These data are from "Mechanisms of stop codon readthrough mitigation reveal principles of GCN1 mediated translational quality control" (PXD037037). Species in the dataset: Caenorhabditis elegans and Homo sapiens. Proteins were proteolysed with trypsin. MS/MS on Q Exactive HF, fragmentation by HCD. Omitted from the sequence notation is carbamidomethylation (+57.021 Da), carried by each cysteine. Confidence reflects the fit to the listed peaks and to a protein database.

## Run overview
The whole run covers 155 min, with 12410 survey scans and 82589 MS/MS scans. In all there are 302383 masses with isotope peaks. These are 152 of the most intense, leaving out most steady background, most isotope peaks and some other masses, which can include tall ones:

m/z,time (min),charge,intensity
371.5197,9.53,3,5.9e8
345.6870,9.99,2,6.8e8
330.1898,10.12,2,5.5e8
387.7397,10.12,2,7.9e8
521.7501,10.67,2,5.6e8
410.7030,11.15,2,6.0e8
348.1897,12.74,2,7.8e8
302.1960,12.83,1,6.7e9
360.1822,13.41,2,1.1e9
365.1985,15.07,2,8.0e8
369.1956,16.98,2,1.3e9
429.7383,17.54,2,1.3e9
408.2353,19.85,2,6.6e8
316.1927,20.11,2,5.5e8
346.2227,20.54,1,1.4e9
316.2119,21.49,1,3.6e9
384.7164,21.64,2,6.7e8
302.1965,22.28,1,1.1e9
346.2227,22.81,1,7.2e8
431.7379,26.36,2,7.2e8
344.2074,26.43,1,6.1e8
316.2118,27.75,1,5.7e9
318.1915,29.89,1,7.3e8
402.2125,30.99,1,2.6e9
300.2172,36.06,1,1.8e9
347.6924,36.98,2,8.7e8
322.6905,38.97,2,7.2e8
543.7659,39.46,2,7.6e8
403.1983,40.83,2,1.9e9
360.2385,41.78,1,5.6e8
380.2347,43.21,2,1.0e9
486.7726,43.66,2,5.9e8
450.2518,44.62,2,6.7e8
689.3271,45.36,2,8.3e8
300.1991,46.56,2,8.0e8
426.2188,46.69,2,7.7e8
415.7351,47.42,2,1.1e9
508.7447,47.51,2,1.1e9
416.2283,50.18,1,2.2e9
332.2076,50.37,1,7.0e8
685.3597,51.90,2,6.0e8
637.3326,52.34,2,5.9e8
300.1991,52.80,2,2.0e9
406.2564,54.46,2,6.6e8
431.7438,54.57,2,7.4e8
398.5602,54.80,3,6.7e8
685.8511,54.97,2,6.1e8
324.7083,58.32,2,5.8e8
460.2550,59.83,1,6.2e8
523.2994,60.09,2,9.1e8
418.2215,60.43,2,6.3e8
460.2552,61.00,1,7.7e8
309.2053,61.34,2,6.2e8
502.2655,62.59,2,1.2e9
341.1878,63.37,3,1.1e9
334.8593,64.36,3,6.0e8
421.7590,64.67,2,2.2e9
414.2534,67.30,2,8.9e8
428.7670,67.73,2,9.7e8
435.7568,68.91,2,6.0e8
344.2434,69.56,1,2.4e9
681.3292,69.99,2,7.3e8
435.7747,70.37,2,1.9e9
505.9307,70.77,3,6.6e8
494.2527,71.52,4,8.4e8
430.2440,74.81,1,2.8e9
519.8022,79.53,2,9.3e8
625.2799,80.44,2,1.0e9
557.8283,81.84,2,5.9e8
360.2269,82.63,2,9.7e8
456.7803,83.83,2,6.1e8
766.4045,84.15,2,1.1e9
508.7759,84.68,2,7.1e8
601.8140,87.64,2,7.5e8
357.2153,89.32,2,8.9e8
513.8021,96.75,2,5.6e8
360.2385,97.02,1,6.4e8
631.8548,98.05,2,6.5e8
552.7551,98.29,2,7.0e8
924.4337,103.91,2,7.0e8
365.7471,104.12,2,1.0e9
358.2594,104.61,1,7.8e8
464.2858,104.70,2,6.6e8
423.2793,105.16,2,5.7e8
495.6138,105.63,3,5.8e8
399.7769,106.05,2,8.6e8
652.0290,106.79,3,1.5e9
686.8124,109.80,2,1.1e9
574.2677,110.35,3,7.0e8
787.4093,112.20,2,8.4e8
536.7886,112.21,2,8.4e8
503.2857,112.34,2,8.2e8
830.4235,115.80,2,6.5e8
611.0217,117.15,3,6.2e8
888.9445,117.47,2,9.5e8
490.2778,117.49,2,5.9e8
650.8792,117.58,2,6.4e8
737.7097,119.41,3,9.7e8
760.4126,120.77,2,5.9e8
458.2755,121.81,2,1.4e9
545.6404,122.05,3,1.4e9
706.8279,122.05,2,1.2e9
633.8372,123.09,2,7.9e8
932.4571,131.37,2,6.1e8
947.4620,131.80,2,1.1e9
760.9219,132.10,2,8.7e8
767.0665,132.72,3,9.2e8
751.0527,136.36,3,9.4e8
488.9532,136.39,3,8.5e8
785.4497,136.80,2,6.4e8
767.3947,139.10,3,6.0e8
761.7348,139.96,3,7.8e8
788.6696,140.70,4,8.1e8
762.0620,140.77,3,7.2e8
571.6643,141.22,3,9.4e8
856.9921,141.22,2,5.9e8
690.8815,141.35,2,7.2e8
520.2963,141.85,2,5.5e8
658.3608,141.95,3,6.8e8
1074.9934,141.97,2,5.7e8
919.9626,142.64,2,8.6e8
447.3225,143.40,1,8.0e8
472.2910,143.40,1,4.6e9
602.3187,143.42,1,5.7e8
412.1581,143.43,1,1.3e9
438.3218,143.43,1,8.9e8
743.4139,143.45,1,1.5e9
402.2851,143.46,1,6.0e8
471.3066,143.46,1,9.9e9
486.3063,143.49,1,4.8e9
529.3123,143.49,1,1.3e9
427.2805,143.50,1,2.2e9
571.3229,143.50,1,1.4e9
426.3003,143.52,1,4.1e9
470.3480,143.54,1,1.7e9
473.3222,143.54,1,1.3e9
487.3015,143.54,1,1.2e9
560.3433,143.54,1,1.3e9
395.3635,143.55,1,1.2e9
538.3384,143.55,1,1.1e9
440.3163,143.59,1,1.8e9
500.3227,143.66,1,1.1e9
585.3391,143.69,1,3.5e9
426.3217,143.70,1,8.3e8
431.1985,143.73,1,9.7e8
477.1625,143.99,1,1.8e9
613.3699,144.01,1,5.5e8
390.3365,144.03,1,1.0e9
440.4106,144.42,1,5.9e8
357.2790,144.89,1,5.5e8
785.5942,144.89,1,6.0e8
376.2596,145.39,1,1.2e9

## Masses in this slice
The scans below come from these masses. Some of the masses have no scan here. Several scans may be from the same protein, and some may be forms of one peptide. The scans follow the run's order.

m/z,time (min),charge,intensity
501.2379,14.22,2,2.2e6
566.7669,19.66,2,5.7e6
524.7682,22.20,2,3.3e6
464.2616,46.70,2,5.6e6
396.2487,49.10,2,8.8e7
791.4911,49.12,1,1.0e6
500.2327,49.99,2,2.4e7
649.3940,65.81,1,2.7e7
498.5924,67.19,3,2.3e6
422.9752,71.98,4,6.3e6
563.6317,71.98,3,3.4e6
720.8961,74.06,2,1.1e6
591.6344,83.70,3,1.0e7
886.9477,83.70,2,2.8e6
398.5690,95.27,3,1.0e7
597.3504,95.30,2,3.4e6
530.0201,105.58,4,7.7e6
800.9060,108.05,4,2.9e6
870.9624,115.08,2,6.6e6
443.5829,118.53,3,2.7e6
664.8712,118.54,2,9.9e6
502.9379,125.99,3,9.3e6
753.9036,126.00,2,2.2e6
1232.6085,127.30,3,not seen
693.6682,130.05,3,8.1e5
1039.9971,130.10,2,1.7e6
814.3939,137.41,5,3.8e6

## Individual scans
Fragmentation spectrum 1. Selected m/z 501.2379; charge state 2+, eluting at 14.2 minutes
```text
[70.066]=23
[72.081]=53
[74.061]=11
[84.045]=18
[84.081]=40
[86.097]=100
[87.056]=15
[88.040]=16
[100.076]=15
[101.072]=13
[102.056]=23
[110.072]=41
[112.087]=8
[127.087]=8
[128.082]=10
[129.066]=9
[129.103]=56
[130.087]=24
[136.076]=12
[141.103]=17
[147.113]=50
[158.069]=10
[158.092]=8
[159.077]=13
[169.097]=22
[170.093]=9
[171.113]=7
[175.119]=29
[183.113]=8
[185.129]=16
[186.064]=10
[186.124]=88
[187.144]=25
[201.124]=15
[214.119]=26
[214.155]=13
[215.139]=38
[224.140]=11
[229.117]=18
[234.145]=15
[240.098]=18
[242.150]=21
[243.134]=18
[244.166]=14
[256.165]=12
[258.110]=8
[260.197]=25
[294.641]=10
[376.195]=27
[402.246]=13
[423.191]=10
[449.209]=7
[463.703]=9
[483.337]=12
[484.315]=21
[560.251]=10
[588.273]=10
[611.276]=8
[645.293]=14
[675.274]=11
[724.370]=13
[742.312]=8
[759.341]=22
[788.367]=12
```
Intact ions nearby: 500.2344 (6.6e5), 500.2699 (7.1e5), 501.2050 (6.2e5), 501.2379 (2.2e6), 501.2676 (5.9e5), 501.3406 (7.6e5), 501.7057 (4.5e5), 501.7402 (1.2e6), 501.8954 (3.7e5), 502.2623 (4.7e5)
Likeliest peptide: IENGPDGSGR
Confidence: good
What each peak is: 70.07 P immonium, 84.05 E-18 immonium, 86.10 L/I immonium, 87.06 N immonium, 88.04 D immonium, 102.06 E immonium, 112.09 R-17 immonium, 158.09 y1-17, 175.12 y1, 215.14 a2, 243.13 b2, 294.64 y6(2+), 376.20 y4, 588.27 y6, 645.29 y7, 742.31 y8-17, 759.34 y8

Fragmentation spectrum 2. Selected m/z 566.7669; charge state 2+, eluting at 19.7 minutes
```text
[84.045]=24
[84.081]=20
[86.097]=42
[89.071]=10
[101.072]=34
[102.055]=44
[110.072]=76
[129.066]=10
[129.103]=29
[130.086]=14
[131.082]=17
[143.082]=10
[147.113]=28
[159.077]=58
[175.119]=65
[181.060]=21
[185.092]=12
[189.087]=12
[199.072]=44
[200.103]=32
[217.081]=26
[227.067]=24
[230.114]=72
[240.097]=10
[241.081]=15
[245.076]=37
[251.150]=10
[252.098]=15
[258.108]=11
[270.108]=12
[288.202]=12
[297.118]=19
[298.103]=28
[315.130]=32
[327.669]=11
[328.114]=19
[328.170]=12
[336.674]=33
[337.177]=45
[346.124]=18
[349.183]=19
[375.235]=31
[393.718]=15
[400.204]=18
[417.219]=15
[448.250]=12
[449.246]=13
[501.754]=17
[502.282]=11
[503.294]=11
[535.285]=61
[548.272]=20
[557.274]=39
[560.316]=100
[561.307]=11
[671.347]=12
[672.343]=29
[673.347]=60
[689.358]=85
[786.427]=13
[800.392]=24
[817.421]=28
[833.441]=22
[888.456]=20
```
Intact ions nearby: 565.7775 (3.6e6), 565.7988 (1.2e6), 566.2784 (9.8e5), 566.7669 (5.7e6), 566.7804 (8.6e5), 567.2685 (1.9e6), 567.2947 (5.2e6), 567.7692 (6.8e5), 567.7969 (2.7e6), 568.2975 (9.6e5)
Likeliest peptide: EDAQEGQSIR
Confidence: firm
What each peak is: 84.05 E-18 immonium, 86.10 L/I immonium, 101.07 Q immonium, 102.06 a1, 175.12 y1, 217.08 a2, 227.07 b2-18, 245.08 b2, 288.20 y2, 298.10 b3-18, 315.13 DAQ internal, 336.67 y6-17(2+), 375.24 y3, 400.20 y7-18(2+), 503.29 y4, 560.32 y5, 671.35 y6-18, 689.36 y6, 800.39 y7-17, 817.42 y7, 888.46 y8
Probable co-eluting peptide: ESELHSVSSR/2 at m/z 565.78, with 346.12 b3, 349.18 y3, 448.25 y4, 535.29 y5, 672.34 y6

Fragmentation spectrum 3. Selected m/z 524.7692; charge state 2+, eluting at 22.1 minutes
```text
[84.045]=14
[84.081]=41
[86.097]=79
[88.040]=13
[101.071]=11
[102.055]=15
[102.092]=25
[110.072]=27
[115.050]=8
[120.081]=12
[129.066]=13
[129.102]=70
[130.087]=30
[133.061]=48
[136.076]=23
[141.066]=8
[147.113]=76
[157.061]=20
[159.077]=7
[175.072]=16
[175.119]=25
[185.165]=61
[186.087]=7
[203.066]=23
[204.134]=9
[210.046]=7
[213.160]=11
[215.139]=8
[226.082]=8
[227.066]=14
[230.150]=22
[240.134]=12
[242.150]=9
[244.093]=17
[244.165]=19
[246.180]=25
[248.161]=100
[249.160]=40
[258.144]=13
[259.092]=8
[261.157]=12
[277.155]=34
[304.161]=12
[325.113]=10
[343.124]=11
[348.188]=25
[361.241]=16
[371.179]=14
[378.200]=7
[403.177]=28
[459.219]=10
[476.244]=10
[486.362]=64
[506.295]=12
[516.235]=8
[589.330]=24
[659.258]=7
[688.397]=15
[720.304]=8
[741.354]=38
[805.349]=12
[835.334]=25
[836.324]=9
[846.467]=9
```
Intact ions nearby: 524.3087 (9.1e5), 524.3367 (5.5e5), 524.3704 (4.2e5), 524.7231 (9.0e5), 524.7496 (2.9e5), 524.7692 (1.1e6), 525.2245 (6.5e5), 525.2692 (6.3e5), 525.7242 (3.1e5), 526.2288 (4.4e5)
Likeliest peptide: SDGTVIQSGGK
Confidence: firm
What each peak is: 84.05 Q-17 immonium, 84.08 K-17 immonium, 86.10 L/I immonium, 88.04 D immonium, 101.07 Q immonium, 129.10 y1-18, 130.09 y1-17, 147.11 y1, 175.07 a2, 203.07 b2, 204.13 y2, 240.13 GTV-18 internal, 258.14 GTV internal, 261.16 y3, 343.12 b4-18, 348.19 y4, 459.22 y5-17, 476.24 y5, 589.33 y6, 688.40 y7, 846.47 y9

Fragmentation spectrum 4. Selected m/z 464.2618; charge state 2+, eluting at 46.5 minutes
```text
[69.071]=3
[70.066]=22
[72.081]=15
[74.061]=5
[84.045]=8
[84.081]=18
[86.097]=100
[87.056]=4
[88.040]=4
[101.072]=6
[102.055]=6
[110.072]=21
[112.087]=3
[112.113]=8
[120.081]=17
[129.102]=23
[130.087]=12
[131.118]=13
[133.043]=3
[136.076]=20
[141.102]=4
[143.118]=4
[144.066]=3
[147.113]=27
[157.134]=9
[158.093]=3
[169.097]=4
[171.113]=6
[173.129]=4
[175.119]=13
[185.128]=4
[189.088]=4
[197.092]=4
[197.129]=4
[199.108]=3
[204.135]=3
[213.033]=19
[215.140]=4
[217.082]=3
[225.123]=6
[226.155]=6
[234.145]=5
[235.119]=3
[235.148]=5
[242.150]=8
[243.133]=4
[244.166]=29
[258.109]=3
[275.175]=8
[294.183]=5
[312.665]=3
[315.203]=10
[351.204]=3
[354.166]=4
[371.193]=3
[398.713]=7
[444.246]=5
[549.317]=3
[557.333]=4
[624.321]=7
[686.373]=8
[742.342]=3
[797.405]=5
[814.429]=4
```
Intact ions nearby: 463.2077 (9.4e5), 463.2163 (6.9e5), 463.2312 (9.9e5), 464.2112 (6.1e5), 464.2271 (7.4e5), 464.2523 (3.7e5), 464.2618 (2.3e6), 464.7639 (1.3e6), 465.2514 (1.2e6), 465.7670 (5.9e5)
Likeliest peptide: IQELEAPK
Confidence: tentative
Close rivals: IQEIEAPK [tentative]
These differ only by I and L, which have the same mass.
What each peak is, assuming the first: 70.07 P immonium, 84.05 E-18 immonium, 84.08 K-17 immonium, 86.10 L/I immonium, 101.07 Q immonium, 102.06 E immonium, 129.10 y1-18, 130.09 y1-17, 141.10 AP-28 internal, 147.11 y1, 169.10 AP internal, 215.14 EL-28 internal, 225.12 b2-17, 226.16 y2-18, 242.15 b2, 243.13 EL internal, 244.17 y2, 258.11 QE internal, 315.20 y3, 354.17 b3-17, 371.19 b3, 398.71 y7-18(2+), 444.25 y4, 557.33 y5, 686.37 y6, 797.41 y7-17, 814.43 y7

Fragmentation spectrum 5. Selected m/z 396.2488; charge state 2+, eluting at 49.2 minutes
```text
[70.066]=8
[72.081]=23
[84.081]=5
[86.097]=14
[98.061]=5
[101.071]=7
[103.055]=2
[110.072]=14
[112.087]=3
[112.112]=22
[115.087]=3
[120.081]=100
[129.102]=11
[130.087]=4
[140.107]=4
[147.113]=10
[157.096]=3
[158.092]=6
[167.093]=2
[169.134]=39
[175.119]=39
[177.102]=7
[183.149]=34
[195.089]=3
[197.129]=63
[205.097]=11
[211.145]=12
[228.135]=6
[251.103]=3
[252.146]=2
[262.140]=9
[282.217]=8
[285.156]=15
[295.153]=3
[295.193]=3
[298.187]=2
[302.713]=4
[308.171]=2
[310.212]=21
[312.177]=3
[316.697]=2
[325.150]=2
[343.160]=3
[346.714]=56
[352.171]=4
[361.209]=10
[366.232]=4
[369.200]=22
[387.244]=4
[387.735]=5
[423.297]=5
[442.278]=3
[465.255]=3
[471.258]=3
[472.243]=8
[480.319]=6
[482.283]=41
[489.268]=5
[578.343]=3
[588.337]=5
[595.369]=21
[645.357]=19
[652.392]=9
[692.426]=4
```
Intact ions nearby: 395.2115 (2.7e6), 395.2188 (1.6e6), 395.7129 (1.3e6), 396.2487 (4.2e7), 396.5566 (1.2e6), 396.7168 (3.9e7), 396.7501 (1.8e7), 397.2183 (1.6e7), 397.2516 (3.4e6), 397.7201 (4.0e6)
Likeliest peptide: PVLLGHR
Confidence: firm
What each peak is: 70.07 P immonium, 72.08 V immonium, 86.10 L/I immonium, 110.07 H immonium, 112.09 R-17 immonium, 158.09 y1-17, 167.09 GH-28 internal, 169.13 a2, 175.12 y1, 195.09 GH internal, 197.13 b2, 282.22 a3, 295.15 y2-17, 298.19 y5(2+), 308.17 LGH internal, 310.21 b3, 312.18 y2, 352.17 y3-17, 369.20 y3, 387.24 prec-18(2+), 387.74 prec-17(2+), 423.30 b4, 465.26 y4-17, 480.32 b5, 482.28 y4, 578.34 y5-17, 595.37 y5

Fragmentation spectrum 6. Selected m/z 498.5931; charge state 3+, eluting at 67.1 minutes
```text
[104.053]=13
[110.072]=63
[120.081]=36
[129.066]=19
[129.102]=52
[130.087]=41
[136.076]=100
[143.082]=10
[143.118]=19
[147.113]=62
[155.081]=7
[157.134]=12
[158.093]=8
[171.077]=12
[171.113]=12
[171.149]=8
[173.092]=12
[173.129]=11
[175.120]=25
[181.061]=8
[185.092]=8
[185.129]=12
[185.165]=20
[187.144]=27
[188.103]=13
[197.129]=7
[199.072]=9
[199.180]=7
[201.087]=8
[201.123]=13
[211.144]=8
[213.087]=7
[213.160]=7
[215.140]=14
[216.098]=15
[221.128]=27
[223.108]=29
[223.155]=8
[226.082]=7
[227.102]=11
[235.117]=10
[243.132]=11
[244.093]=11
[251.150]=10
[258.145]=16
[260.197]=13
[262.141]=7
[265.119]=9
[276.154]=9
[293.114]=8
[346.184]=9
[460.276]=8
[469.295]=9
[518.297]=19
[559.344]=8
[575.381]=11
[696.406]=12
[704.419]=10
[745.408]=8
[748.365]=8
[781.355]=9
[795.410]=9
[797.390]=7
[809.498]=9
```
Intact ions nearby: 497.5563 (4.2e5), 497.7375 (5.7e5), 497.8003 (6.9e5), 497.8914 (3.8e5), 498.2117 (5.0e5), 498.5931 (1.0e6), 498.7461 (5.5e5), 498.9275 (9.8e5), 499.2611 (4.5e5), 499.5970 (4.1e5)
Likeliest peptide: NTENPEIHVAIEK
Confidence: firm
What each peak is: 110.07 H immonium, 129.10 y1-18, 130.09 y1-17, 147.11 y1, 188.10 a2, 199.07 b2-17, 216.10 b2, 258.15 y2-18, 276.15 y2, 460.28 y4, 518.30 y9(2+), 559.34 y5, 696.41 y6, 809.50 y7

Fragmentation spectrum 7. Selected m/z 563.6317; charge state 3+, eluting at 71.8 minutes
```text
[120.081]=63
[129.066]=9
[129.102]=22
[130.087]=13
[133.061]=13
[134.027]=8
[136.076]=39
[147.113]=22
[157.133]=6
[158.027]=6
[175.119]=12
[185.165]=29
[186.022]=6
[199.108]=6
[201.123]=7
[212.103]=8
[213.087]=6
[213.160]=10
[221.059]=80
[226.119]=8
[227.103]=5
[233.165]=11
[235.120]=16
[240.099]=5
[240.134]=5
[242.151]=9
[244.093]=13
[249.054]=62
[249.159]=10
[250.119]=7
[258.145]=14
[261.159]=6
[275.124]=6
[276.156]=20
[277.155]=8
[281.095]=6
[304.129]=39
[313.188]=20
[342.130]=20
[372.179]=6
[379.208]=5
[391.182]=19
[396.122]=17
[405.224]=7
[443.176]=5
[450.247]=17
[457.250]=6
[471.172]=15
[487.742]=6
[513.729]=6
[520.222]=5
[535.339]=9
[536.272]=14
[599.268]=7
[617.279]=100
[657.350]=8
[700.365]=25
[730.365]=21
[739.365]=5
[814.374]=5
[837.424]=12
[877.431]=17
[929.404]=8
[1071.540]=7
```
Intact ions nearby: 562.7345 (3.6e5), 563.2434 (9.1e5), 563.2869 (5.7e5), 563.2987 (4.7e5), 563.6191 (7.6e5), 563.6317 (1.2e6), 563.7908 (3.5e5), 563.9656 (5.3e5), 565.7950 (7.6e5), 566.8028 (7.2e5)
Likeliest peptide: VLYLEPHHPEGLER
Confidence: good
What each peak is: 136.08 Y immonium, 175.12 y1, 185.17 a2, 213.16 b2, 487.74 y8(2+), 536.27 y9(2+), 700.37 y6, 837.42 y7, 1071.54 y9

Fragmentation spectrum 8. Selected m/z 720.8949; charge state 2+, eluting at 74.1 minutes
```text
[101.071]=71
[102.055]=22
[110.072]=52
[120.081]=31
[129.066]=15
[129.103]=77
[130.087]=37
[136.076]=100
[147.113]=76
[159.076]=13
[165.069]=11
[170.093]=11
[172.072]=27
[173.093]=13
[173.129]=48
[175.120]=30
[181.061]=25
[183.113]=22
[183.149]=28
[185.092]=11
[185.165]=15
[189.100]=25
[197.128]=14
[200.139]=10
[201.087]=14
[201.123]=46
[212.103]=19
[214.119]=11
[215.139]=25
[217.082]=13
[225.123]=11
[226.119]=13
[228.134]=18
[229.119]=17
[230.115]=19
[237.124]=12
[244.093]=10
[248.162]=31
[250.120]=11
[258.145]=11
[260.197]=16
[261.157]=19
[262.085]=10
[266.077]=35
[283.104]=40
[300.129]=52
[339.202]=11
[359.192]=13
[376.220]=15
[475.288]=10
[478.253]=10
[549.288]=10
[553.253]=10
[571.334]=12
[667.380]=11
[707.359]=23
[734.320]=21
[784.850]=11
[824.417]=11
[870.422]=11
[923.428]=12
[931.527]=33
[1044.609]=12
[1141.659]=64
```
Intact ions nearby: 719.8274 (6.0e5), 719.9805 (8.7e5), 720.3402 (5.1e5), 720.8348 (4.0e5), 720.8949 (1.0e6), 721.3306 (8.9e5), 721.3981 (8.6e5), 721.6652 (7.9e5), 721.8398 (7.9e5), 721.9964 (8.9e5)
Likeliest peptide: NGQPLGASQLVQTK
Confidence: firm
What each peak is: 101.07 Q immonium, 129.10 y1-18, 130.09 y1-17, 147.11 y1, 172.07 b2, 248.16 y2, 283.10 b3-17, 300.13 b3, 339.20 QPL internal, 359.19 y3-17, 376.22 y3, 475.29 y4, 571.33 y11(2+), 931.53 y9, 1044.61 y10, 1141.66 y11

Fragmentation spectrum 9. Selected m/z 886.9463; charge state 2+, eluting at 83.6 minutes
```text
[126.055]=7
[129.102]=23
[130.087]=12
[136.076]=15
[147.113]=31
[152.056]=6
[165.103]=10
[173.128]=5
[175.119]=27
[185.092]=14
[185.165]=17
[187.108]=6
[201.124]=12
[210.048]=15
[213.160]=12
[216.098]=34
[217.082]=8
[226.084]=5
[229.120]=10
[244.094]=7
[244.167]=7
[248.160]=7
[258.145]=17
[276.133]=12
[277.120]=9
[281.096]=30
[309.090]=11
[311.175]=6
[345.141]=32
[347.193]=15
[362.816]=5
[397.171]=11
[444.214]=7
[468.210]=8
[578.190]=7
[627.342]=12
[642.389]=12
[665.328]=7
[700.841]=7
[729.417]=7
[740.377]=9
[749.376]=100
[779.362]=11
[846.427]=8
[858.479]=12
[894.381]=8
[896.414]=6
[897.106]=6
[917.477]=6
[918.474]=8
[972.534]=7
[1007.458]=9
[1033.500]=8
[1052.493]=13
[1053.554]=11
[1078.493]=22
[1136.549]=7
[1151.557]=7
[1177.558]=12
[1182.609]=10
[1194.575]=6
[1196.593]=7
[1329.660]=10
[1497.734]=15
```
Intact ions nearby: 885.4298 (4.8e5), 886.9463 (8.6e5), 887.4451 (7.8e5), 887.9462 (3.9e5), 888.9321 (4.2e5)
Likeliest peptide: SQEVFEGQQIHLETK
Confidence: firm
What each peak is: 129.10 y1-18, 130.09 y1-17, 147.11 y1, 216.10 b2, 248.16 y2, 345.14 b3, 444.21 b4, 627.34 y5, 1053.55 y9, 1182.61 y10, 1329.66 y11

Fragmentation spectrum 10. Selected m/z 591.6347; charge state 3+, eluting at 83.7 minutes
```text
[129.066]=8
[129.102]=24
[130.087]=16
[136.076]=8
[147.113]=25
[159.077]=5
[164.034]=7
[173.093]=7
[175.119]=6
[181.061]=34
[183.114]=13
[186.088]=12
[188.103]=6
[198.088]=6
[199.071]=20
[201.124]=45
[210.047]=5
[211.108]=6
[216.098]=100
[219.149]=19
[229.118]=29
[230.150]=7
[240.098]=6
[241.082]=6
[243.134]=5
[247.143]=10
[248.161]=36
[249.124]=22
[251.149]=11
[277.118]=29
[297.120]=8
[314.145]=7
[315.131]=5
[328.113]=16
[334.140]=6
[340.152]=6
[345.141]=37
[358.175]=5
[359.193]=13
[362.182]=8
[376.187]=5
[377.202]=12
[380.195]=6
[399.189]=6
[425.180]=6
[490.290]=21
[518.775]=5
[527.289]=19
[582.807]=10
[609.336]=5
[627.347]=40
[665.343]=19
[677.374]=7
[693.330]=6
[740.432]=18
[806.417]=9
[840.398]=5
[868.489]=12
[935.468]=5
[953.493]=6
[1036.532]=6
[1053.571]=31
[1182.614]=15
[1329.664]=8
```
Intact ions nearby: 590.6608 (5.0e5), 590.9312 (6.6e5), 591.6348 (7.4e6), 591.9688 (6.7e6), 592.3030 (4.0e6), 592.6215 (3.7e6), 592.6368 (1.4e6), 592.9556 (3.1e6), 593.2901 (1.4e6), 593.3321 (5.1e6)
Same neutral mass as scan 9, at another charge and at about the same time. Recurring here: scan 9's b2, b3, y1, y2, y5, y9 and y10.
Likeliest peptide: SQEVFEGQQIHLETK
Confidence: firm
What each peak is: 129.10 y1-18, 130.09 y1-17, 147.11 y1, 186.09 GQ internal, 188.10 a2, 198.09 b2-18, 199.07 b2-17, 201.12 EV-28 internal, 211.11 EV-18 internal, 216.10 b2, 219.15 VF-28 internal, 229.12 EV internal, 230.15 y2-18, 243.13 LE internal, 247.14 VF internal, 248.16 y2, 249.12 FE-28 internal, 251.15 IH internal, 277.12 FE internal, 297.12 EGQ-18 internal, 314.15 GQQ internal, 315.13 EGQ internal, 328.11 b3-17, 334.14 FEG internal, 345.14 b3, 358.18 EVF-18 internal, 359.19 y3-18, 362.18 HLE-18 internal, 376.19 EVF internal, 377.20 y3, 380.20 HLE internal, 490.29 y4, 518.78 y9-17(2+), 527.29 y9(2+), 582.81 y10-18(2+), 609.34 y5-18, 627.35 y5, 665.34 y11(2+), 740.43 y6, 868.49 y7, 1053.57 y9, 1182.61 y10

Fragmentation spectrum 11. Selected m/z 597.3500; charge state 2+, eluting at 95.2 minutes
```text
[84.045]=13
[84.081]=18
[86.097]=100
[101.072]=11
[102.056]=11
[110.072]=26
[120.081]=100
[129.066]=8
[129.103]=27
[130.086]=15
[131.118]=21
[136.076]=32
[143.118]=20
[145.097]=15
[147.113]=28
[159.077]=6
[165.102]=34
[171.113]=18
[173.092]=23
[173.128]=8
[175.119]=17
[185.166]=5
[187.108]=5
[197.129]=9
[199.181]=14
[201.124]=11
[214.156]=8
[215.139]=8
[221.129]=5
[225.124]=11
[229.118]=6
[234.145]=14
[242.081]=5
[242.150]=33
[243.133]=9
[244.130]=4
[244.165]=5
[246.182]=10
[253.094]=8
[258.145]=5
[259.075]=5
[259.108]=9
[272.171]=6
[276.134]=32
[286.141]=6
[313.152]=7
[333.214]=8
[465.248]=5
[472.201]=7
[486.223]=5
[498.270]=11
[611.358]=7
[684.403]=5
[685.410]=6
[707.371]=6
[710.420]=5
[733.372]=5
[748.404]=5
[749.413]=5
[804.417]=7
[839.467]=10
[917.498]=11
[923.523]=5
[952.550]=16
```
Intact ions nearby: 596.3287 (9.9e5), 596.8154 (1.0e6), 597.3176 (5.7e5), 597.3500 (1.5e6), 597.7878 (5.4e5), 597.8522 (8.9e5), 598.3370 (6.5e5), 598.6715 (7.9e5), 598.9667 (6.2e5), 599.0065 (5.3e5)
Likeliest peptide: LQLEVLHDVK
Confidence: firm
What each peak is: 84.05 E-18 immonium, 84.08 K-17 immonium, 86.10 L/I immonium, 101.07 Q immonium, 102.06 E immonium, 110.07 H immonium, 129.10 y1-18, 130.09 y1-17, 147.11 y1, 214.16 a2, 225.12 b2-17, 242.15 b2, 246.18 y2, 465.25 VLHD internal, 498.27 y4, 611.36 y5, 710.42 y6, 839.47 y7, 952.55 y8

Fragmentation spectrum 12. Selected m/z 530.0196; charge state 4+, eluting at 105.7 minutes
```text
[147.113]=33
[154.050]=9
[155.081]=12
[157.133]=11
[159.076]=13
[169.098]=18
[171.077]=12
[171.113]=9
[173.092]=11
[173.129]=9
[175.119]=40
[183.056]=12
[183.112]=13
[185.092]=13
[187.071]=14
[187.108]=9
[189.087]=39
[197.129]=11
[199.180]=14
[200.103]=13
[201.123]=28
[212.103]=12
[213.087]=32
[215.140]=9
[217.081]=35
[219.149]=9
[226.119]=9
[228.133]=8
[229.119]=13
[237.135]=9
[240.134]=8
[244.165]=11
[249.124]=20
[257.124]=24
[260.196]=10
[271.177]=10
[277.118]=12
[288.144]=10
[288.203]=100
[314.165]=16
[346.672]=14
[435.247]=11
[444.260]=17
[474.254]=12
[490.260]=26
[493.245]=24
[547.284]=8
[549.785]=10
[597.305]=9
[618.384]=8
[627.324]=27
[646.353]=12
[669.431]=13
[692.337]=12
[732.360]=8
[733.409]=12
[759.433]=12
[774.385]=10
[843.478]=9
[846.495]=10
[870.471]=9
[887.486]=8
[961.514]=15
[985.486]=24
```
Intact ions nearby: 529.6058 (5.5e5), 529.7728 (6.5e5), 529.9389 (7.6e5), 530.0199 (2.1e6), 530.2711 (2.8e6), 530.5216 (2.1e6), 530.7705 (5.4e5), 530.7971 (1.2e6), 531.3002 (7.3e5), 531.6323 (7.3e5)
Likeliest peptide: GAQAPAGTHLDLPNFHSDLR
Confidence: firm
What each peak is: 175.12 y1, 226.12 PAG internal, 240.13 APA internal, 257.12 b3, 271.18 y2-17, 288.20 y2, 314.17 y5(2+), 490.26 y4, 493.25 y8(2+), 549.79 y9(2+), 597.31 y16(3+), 627.32 y5, 774.39 y6, 985.49 y8

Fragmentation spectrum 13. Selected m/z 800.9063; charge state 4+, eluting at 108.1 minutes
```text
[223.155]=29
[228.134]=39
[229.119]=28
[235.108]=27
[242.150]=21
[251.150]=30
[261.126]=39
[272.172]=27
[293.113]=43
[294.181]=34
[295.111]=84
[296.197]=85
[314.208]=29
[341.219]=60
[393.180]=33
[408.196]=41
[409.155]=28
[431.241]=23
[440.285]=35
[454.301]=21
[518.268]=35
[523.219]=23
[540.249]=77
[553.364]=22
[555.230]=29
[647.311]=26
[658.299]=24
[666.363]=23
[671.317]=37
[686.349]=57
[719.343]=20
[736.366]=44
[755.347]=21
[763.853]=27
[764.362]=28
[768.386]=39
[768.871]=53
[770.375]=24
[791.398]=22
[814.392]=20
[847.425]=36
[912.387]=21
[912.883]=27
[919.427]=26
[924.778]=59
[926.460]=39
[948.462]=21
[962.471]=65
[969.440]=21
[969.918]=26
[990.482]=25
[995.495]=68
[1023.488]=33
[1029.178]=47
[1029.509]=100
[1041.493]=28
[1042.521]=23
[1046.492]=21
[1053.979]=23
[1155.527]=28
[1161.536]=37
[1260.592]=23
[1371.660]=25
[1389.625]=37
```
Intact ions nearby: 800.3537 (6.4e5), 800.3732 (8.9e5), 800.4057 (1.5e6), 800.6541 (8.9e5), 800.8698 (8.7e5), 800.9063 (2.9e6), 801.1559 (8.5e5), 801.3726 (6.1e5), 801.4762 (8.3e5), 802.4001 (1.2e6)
Likeliest peptide: ITVLPRPSLDYTSQTHGNQQDSLESHFK with an M+2 precursor
Confidence: firm
What each peak is: 294.18 y2, 296.20 b3-18, 314.21 b3, 431.24 y3, 518.27 y4, 647.31 y5, 658.30 y11-17(2+), 755.35 y13-17(2+), 763.85 y13(2+), 814.39 y14(2+), 847.43 y7, 924.78 y24(3+), 962.47 y8, 995.50 y26(3+), 1029.18 y27(3+), 1029.51 y27(3+) iso1, 1053.98 y18(2+), 1389.63 y12

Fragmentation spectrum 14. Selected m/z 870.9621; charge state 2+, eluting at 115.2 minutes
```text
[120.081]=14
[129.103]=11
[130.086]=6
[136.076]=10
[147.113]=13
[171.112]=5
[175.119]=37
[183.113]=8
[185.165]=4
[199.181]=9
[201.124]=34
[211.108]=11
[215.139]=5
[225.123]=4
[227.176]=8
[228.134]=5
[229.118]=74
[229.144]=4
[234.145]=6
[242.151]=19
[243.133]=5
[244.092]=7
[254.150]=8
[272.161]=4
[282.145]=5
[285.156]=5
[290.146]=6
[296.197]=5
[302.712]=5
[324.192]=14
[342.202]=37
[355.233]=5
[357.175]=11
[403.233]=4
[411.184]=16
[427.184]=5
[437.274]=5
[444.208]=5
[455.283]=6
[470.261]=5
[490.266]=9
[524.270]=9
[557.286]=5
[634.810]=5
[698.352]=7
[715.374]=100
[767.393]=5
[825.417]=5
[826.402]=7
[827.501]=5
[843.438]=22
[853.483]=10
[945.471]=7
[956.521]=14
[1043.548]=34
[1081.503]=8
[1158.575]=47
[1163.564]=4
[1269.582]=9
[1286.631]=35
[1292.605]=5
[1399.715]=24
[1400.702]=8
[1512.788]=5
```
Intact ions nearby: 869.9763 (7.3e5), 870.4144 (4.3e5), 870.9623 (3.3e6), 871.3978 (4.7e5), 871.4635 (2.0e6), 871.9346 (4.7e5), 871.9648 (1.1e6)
Likeliest peptide: EVILQDSLQPQSLDR
Confidence: firm
What each peak is: 175.12 y1, 199.18 IL-28 internal, 201.12 a2, 211.11 b2-18, 227.18 IL internal, 229.12 b2, 242.15 LQ internal, 244.09 QD internal, 290.15 y2, 324.19 b3-18, 342.20 b3, 355.23 ILQ internal, 357.18 LQD internal, 403.23 y3, 437.27 b4-18, 444.21 LQDS internal, 455.28 b4, 470.26 ILQD internal, 490.27 y4, 634.81 y11-18(2+), 698.35 y6-17, 715.37 y6, 767.39 b7-18, 825.42 y7-18, 826.40 y7-17, 843.44 y7, 956.52 y8, 1043.55 y9, 1158.58 y10, 1286.63 y11, 1399.72 y12, 1512.79 y13

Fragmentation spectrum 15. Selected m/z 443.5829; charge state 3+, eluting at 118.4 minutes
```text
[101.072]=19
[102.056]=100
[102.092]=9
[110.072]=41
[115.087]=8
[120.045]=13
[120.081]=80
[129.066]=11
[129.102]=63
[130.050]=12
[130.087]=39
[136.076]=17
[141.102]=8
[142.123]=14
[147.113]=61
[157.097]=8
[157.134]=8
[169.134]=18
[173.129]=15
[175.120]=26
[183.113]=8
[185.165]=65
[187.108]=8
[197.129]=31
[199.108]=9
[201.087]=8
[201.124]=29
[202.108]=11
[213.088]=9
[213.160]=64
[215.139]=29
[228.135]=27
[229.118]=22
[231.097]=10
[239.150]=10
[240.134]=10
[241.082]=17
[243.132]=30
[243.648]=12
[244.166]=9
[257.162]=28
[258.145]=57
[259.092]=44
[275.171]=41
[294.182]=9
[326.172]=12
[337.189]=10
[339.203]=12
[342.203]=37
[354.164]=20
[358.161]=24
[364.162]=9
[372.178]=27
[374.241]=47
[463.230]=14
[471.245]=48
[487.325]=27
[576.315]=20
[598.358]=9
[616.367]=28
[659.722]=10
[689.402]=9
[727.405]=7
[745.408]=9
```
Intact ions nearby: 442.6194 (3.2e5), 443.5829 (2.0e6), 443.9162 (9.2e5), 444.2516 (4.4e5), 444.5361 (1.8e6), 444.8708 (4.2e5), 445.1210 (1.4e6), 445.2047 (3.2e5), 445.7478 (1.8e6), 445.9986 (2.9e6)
Likeliest peptide: IVEEIEEIVQK
Confidence: firm
What each peak is: 101.07 Q immonium, 102.06 E immonium, 129.10 y1-18, 130.09 y1-17, 147.11 y1, 185.17 a2, 213.16 b2, 244.17 y4(2+), 257.16 y2-18, 258.15 y2-17, 275.17 y2, 342.20 b3, 354.16 EEI-18 internal, 358.16 VEE internal, 372.18 EEI internal, 374.24 y3, 471.25 b4, 487.33 y4, 598.36 y5-18, 616.37 y5, 727.41 y6-18, 745.41 y6

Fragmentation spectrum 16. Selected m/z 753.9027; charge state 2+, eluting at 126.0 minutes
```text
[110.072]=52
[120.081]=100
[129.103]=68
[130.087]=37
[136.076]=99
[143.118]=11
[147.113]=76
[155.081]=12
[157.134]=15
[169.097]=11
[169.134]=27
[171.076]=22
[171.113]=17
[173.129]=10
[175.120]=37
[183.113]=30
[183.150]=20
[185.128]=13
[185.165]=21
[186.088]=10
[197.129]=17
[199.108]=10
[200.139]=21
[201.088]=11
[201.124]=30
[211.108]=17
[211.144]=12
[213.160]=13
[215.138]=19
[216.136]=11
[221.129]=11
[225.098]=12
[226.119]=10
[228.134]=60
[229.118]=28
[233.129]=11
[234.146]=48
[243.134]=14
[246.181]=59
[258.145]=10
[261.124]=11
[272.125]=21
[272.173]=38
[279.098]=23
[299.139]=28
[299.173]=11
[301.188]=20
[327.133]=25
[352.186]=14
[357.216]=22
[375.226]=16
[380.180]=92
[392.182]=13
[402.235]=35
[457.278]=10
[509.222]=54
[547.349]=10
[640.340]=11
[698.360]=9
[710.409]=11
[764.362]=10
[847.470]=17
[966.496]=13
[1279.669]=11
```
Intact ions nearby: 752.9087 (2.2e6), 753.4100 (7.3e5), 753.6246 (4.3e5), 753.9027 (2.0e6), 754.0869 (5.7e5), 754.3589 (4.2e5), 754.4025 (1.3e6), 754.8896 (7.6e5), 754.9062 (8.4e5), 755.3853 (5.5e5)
Likeliest peptide: LNFDGLHYLTVSK
Confidence: firm
What each peak is: 110.07 H immonium, 120.08 F immonium, 129.10 y1-18, 130.09 y1-17, 136.08 Y immonium, 147.11 y1, 200.14 a2, 211.11 b2-17, 216.14 y2-18, 228.13 b2, 234.15 y2, 547.35 y5, 640.34 y11(2+), 710.41 y6, 847.47 y7, 1279.67 y11

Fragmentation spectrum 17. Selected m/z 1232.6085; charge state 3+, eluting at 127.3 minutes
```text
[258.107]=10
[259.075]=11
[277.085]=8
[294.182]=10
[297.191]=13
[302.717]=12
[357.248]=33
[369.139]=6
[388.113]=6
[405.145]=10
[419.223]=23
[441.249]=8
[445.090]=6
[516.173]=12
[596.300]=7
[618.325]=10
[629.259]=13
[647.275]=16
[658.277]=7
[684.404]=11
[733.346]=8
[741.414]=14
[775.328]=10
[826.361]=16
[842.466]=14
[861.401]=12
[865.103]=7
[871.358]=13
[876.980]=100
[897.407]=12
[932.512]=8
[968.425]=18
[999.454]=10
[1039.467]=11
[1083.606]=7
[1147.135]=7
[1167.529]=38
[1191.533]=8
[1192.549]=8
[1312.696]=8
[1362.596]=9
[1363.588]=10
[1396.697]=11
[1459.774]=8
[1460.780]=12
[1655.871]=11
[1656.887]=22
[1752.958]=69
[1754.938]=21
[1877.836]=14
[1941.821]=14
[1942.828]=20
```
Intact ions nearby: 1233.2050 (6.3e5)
Likeliest peptide: EM(ox)EQLQPAKPSDDDAAAQPPVFTQQLTGPTEPLK with an M+2 precursor
Confidence: good
What each peak is: 258.11 EQ internal, 259.08 b2-18, 277.09 b2, 294.18 PPV internal, 297.19 PAK internal, 357.25 y3, 388.11 b3-18, 405.15 M(ox)EQ internal, 441.25 PPVF internal, 516.17 b4-18, 596.30 PAKPSD internal, 629.26 b5-18, 647.28 b5, 684.40 y6, 741.41 y7, 775.33 b6, 842.47 y8, 876.98 y16(2+), 932.51 y17-17(2+), 1083.61 y10, 1191.53 b22(2+), 1312.70 y12, 1459.77 y13, 1460.78 y13 iso1, 1655.87 y15, 1656.89 y15 iso1, 1752.96 y16, 1941.82 b18, 1942.83 b18 iso1

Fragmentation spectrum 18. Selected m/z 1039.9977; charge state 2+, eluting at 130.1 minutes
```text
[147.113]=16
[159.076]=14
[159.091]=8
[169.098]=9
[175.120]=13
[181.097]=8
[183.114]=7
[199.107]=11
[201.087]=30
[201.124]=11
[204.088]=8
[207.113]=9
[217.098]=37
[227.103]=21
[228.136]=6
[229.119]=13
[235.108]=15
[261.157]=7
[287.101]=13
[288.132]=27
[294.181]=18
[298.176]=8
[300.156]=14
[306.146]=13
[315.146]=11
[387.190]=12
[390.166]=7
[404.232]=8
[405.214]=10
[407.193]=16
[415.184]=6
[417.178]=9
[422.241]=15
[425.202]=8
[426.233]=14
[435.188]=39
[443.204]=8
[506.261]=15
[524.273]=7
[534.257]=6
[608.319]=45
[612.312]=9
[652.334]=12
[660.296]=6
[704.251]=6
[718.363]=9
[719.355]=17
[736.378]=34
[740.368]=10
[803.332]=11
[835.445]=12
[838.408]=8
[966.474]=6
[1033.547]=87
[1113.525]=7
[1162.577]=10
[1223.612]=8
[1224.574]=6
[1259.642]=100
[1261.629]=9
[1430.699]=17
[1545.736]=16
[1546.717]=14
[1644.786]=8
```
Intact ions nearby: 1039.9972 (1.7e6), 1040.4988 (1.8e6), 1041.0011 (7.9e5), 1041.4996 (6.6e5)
Likeliest peptide: FSAEVDGNPEPTVQWQFK
Confidence: firm
What each peak is: 147.11 y1, 159.08 SA internal, 159.09 W immonium, 181.10 PT-18 internal, 183.11 TV-18 internal, 199.11 PT internal, 201.09 AE internal, 201.12 TV internal, 207.11 a2, 217.10 b2-18, 227.10 PE internal, 228.14 VQ internal, 229.12 EV internal, 235.11 b2, 287.10 DGN internal, 288.13 b3-18, 294.18 y2, 298.18 PTV internal, 300.16 AEV internal, 306.15 b3, 315.15 QW internal, 387.19 SAEV internal, 404.23 y3-18, 405.21 y3-17, 407.19 a4, 415.18 AEVD internal, 417.18 b4-18, 422.24 y3, 425.20 PEPT internal, 426.23 PTVQ internal, 435.19 b4, 443.20 QWQ internal, 506.26 a5, 524.27 PEPTV internal, 534.26 b5, 608.32 y4, 612.31 PTVQW internal, 652.33 PEPTVQ internal, 719.36 y5-17, 736.38 y5, 740.37 PTVQWQ internal, 835.45 y6, 1033.55 y8, 1259.64 y10, 1430.70 y12, 1545.74 y13, 1644.79 y14

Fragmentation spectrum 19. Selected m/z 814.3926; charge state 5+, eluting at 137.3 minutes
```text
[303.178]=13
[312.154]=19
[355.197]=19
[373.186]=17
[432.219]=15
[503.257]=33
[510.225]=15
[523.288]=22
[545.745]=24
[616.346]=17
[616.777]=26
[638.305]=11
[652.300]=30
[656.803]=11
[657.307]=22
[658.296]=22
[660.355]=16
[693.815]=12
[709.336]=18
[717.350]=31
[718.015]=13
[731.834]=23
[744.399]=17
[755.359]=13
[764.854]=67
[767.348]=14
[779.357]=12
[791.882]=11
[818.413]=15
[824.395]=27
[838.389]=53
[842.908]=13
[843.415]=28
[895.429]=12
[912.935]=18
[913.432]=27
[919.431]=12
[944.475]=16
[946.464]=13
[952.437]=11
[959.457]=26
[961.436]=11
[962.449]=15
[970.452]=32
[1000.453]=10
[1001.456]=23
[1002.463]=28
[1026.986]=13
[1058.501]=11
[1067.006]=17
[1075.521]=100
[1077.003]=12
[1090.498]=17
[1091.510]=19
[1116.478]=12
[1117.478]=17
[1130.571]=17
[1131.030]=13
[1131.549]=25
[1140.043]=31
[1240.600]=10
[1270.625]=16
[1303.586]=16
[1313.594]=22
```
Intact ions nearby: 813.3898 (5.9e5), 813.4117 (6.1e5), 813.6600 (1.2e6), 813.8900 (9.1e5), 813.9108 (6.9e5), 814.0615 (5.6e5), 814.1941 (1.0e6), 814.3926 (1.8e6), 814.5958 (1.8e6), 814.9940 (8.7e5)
Likeliest peptide: AAAPEKPDAEHDAPQFIEPLDSIDRMEFQSAHFQTK with an M+1 precursor
Confidence: good
What each peak is: 355.20 PEK internal, 373.19 b11(3+), 523.29 y4, 616.78 b12(2+), 652.30 b13(2+), 660.36 y5, 717.35 y18(3+), 755.36 y12(2+), 764.85 b15(2+), 818.41 y7, 838.39 b16(2+), 912.94 y15(2+), 913.43 y15(2+) iso1, 946.46 y8, 959.46 b18(2+), 961.44 y16-18(2+), 962.45 b10-18, 970.45 y16(2+), 1026.99 y17(2+), 1067.01 y18-17(2+), 1075.52 y18(2+), 1131.03 y19-18(2+), 1131.55 y19-17(2+), 1140.04 y19(2+), 1270.63 b24-18(2+), 1303.59 b13

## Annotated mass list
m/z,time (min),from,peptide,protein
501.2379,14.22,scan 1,IENGPDGSGR,ketn-1
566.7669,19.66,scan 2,EDAQEGQSIR,ketn-1
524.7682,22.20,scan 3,SDGTVIQSGGK,ketn-1
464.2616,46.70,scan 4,IQELEAPK (I or L uncertain),ketn-1
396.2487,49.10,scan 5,PVLLGHR,ketn-1
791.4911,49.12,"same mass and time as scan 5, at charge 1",PVLLGHR,ketn-1
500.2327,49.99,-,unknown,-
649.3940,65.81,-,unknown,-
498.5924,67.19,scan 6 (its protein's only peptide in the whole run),NTENPEIHVAIEK,AD domain-containing protein (O01871) (rests on one peptide)
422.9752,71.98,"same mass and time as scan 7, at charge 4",VLYLEPHHPEGLER,ketn-1
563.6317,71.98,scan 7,VLYLEPHHPEGLER,ketn-1
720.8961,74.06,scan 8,NGQPLGASQLVQTK,ketn-1
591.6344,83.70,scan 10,SQEVFEGQQIHLETK,ketn-1
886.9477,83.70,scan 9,SQEVFEGQQIHLETK,ketn-1
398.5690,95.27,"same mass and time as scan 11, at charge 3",LQLEVLHDVK,algn-11
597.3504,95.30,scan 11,LQLEVLHDVK,algn-11
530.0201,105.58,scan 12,GAQAPAGTHLDLPNFHSDLR,ketn-1
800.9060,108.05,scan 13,ITVLPRPSLDYTSQTHGNQQDSLESHFK with an M+2 precursor,ketn-1
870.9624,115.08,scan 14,EVILQDSLQPQSLDR,ketn-1
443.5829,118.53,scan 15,IVEEIEEIVQK,ketn-1
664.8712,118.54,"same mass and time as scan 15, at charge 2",IVEEIEEIVQK,ketn-1
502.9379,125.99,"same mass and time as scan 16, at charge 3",LNFDGLHYLTVSK,ketn-1
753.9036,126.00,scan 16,LNFDGLHYLTVSK,ketn-1
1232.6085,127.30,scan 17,EM(ox)EQLQPAKPSDDDAAAQPPVFTQQLTGPTEPLK with an M+2 precursor,ketn-1
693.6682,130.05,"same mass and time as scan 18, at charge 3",FSAEVDGNPEPTVQWQFK,ketn-1
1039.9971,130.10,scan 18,FSAEVDGNPEPTVQWQFK,ketn-1
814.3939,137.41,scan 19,AAAPEKPDAEHDAPQFIEPLDSIDRMEFQSAHFQTK with an M+1 precursor,ketn-1

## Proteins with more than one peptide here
- Scans 1, 2, 3, 4, 5, 7, 8, 9, 10, 12, 13, 14, 15, 16, 17, 18 and 19: 16 peptides of Kettin homolog (ketn-1, V6CLP5). These scans cover residues 742-752, 755-764, 1053-1087, 1425-1438, 1707-1714, 1974-2007, 2136-2145, 2378-2413, 2906-2916, 2958-2971, 3278-3292, 3912-3939, 4003-4009, 4146-4158 and 4891-4908 of its 4963 residues.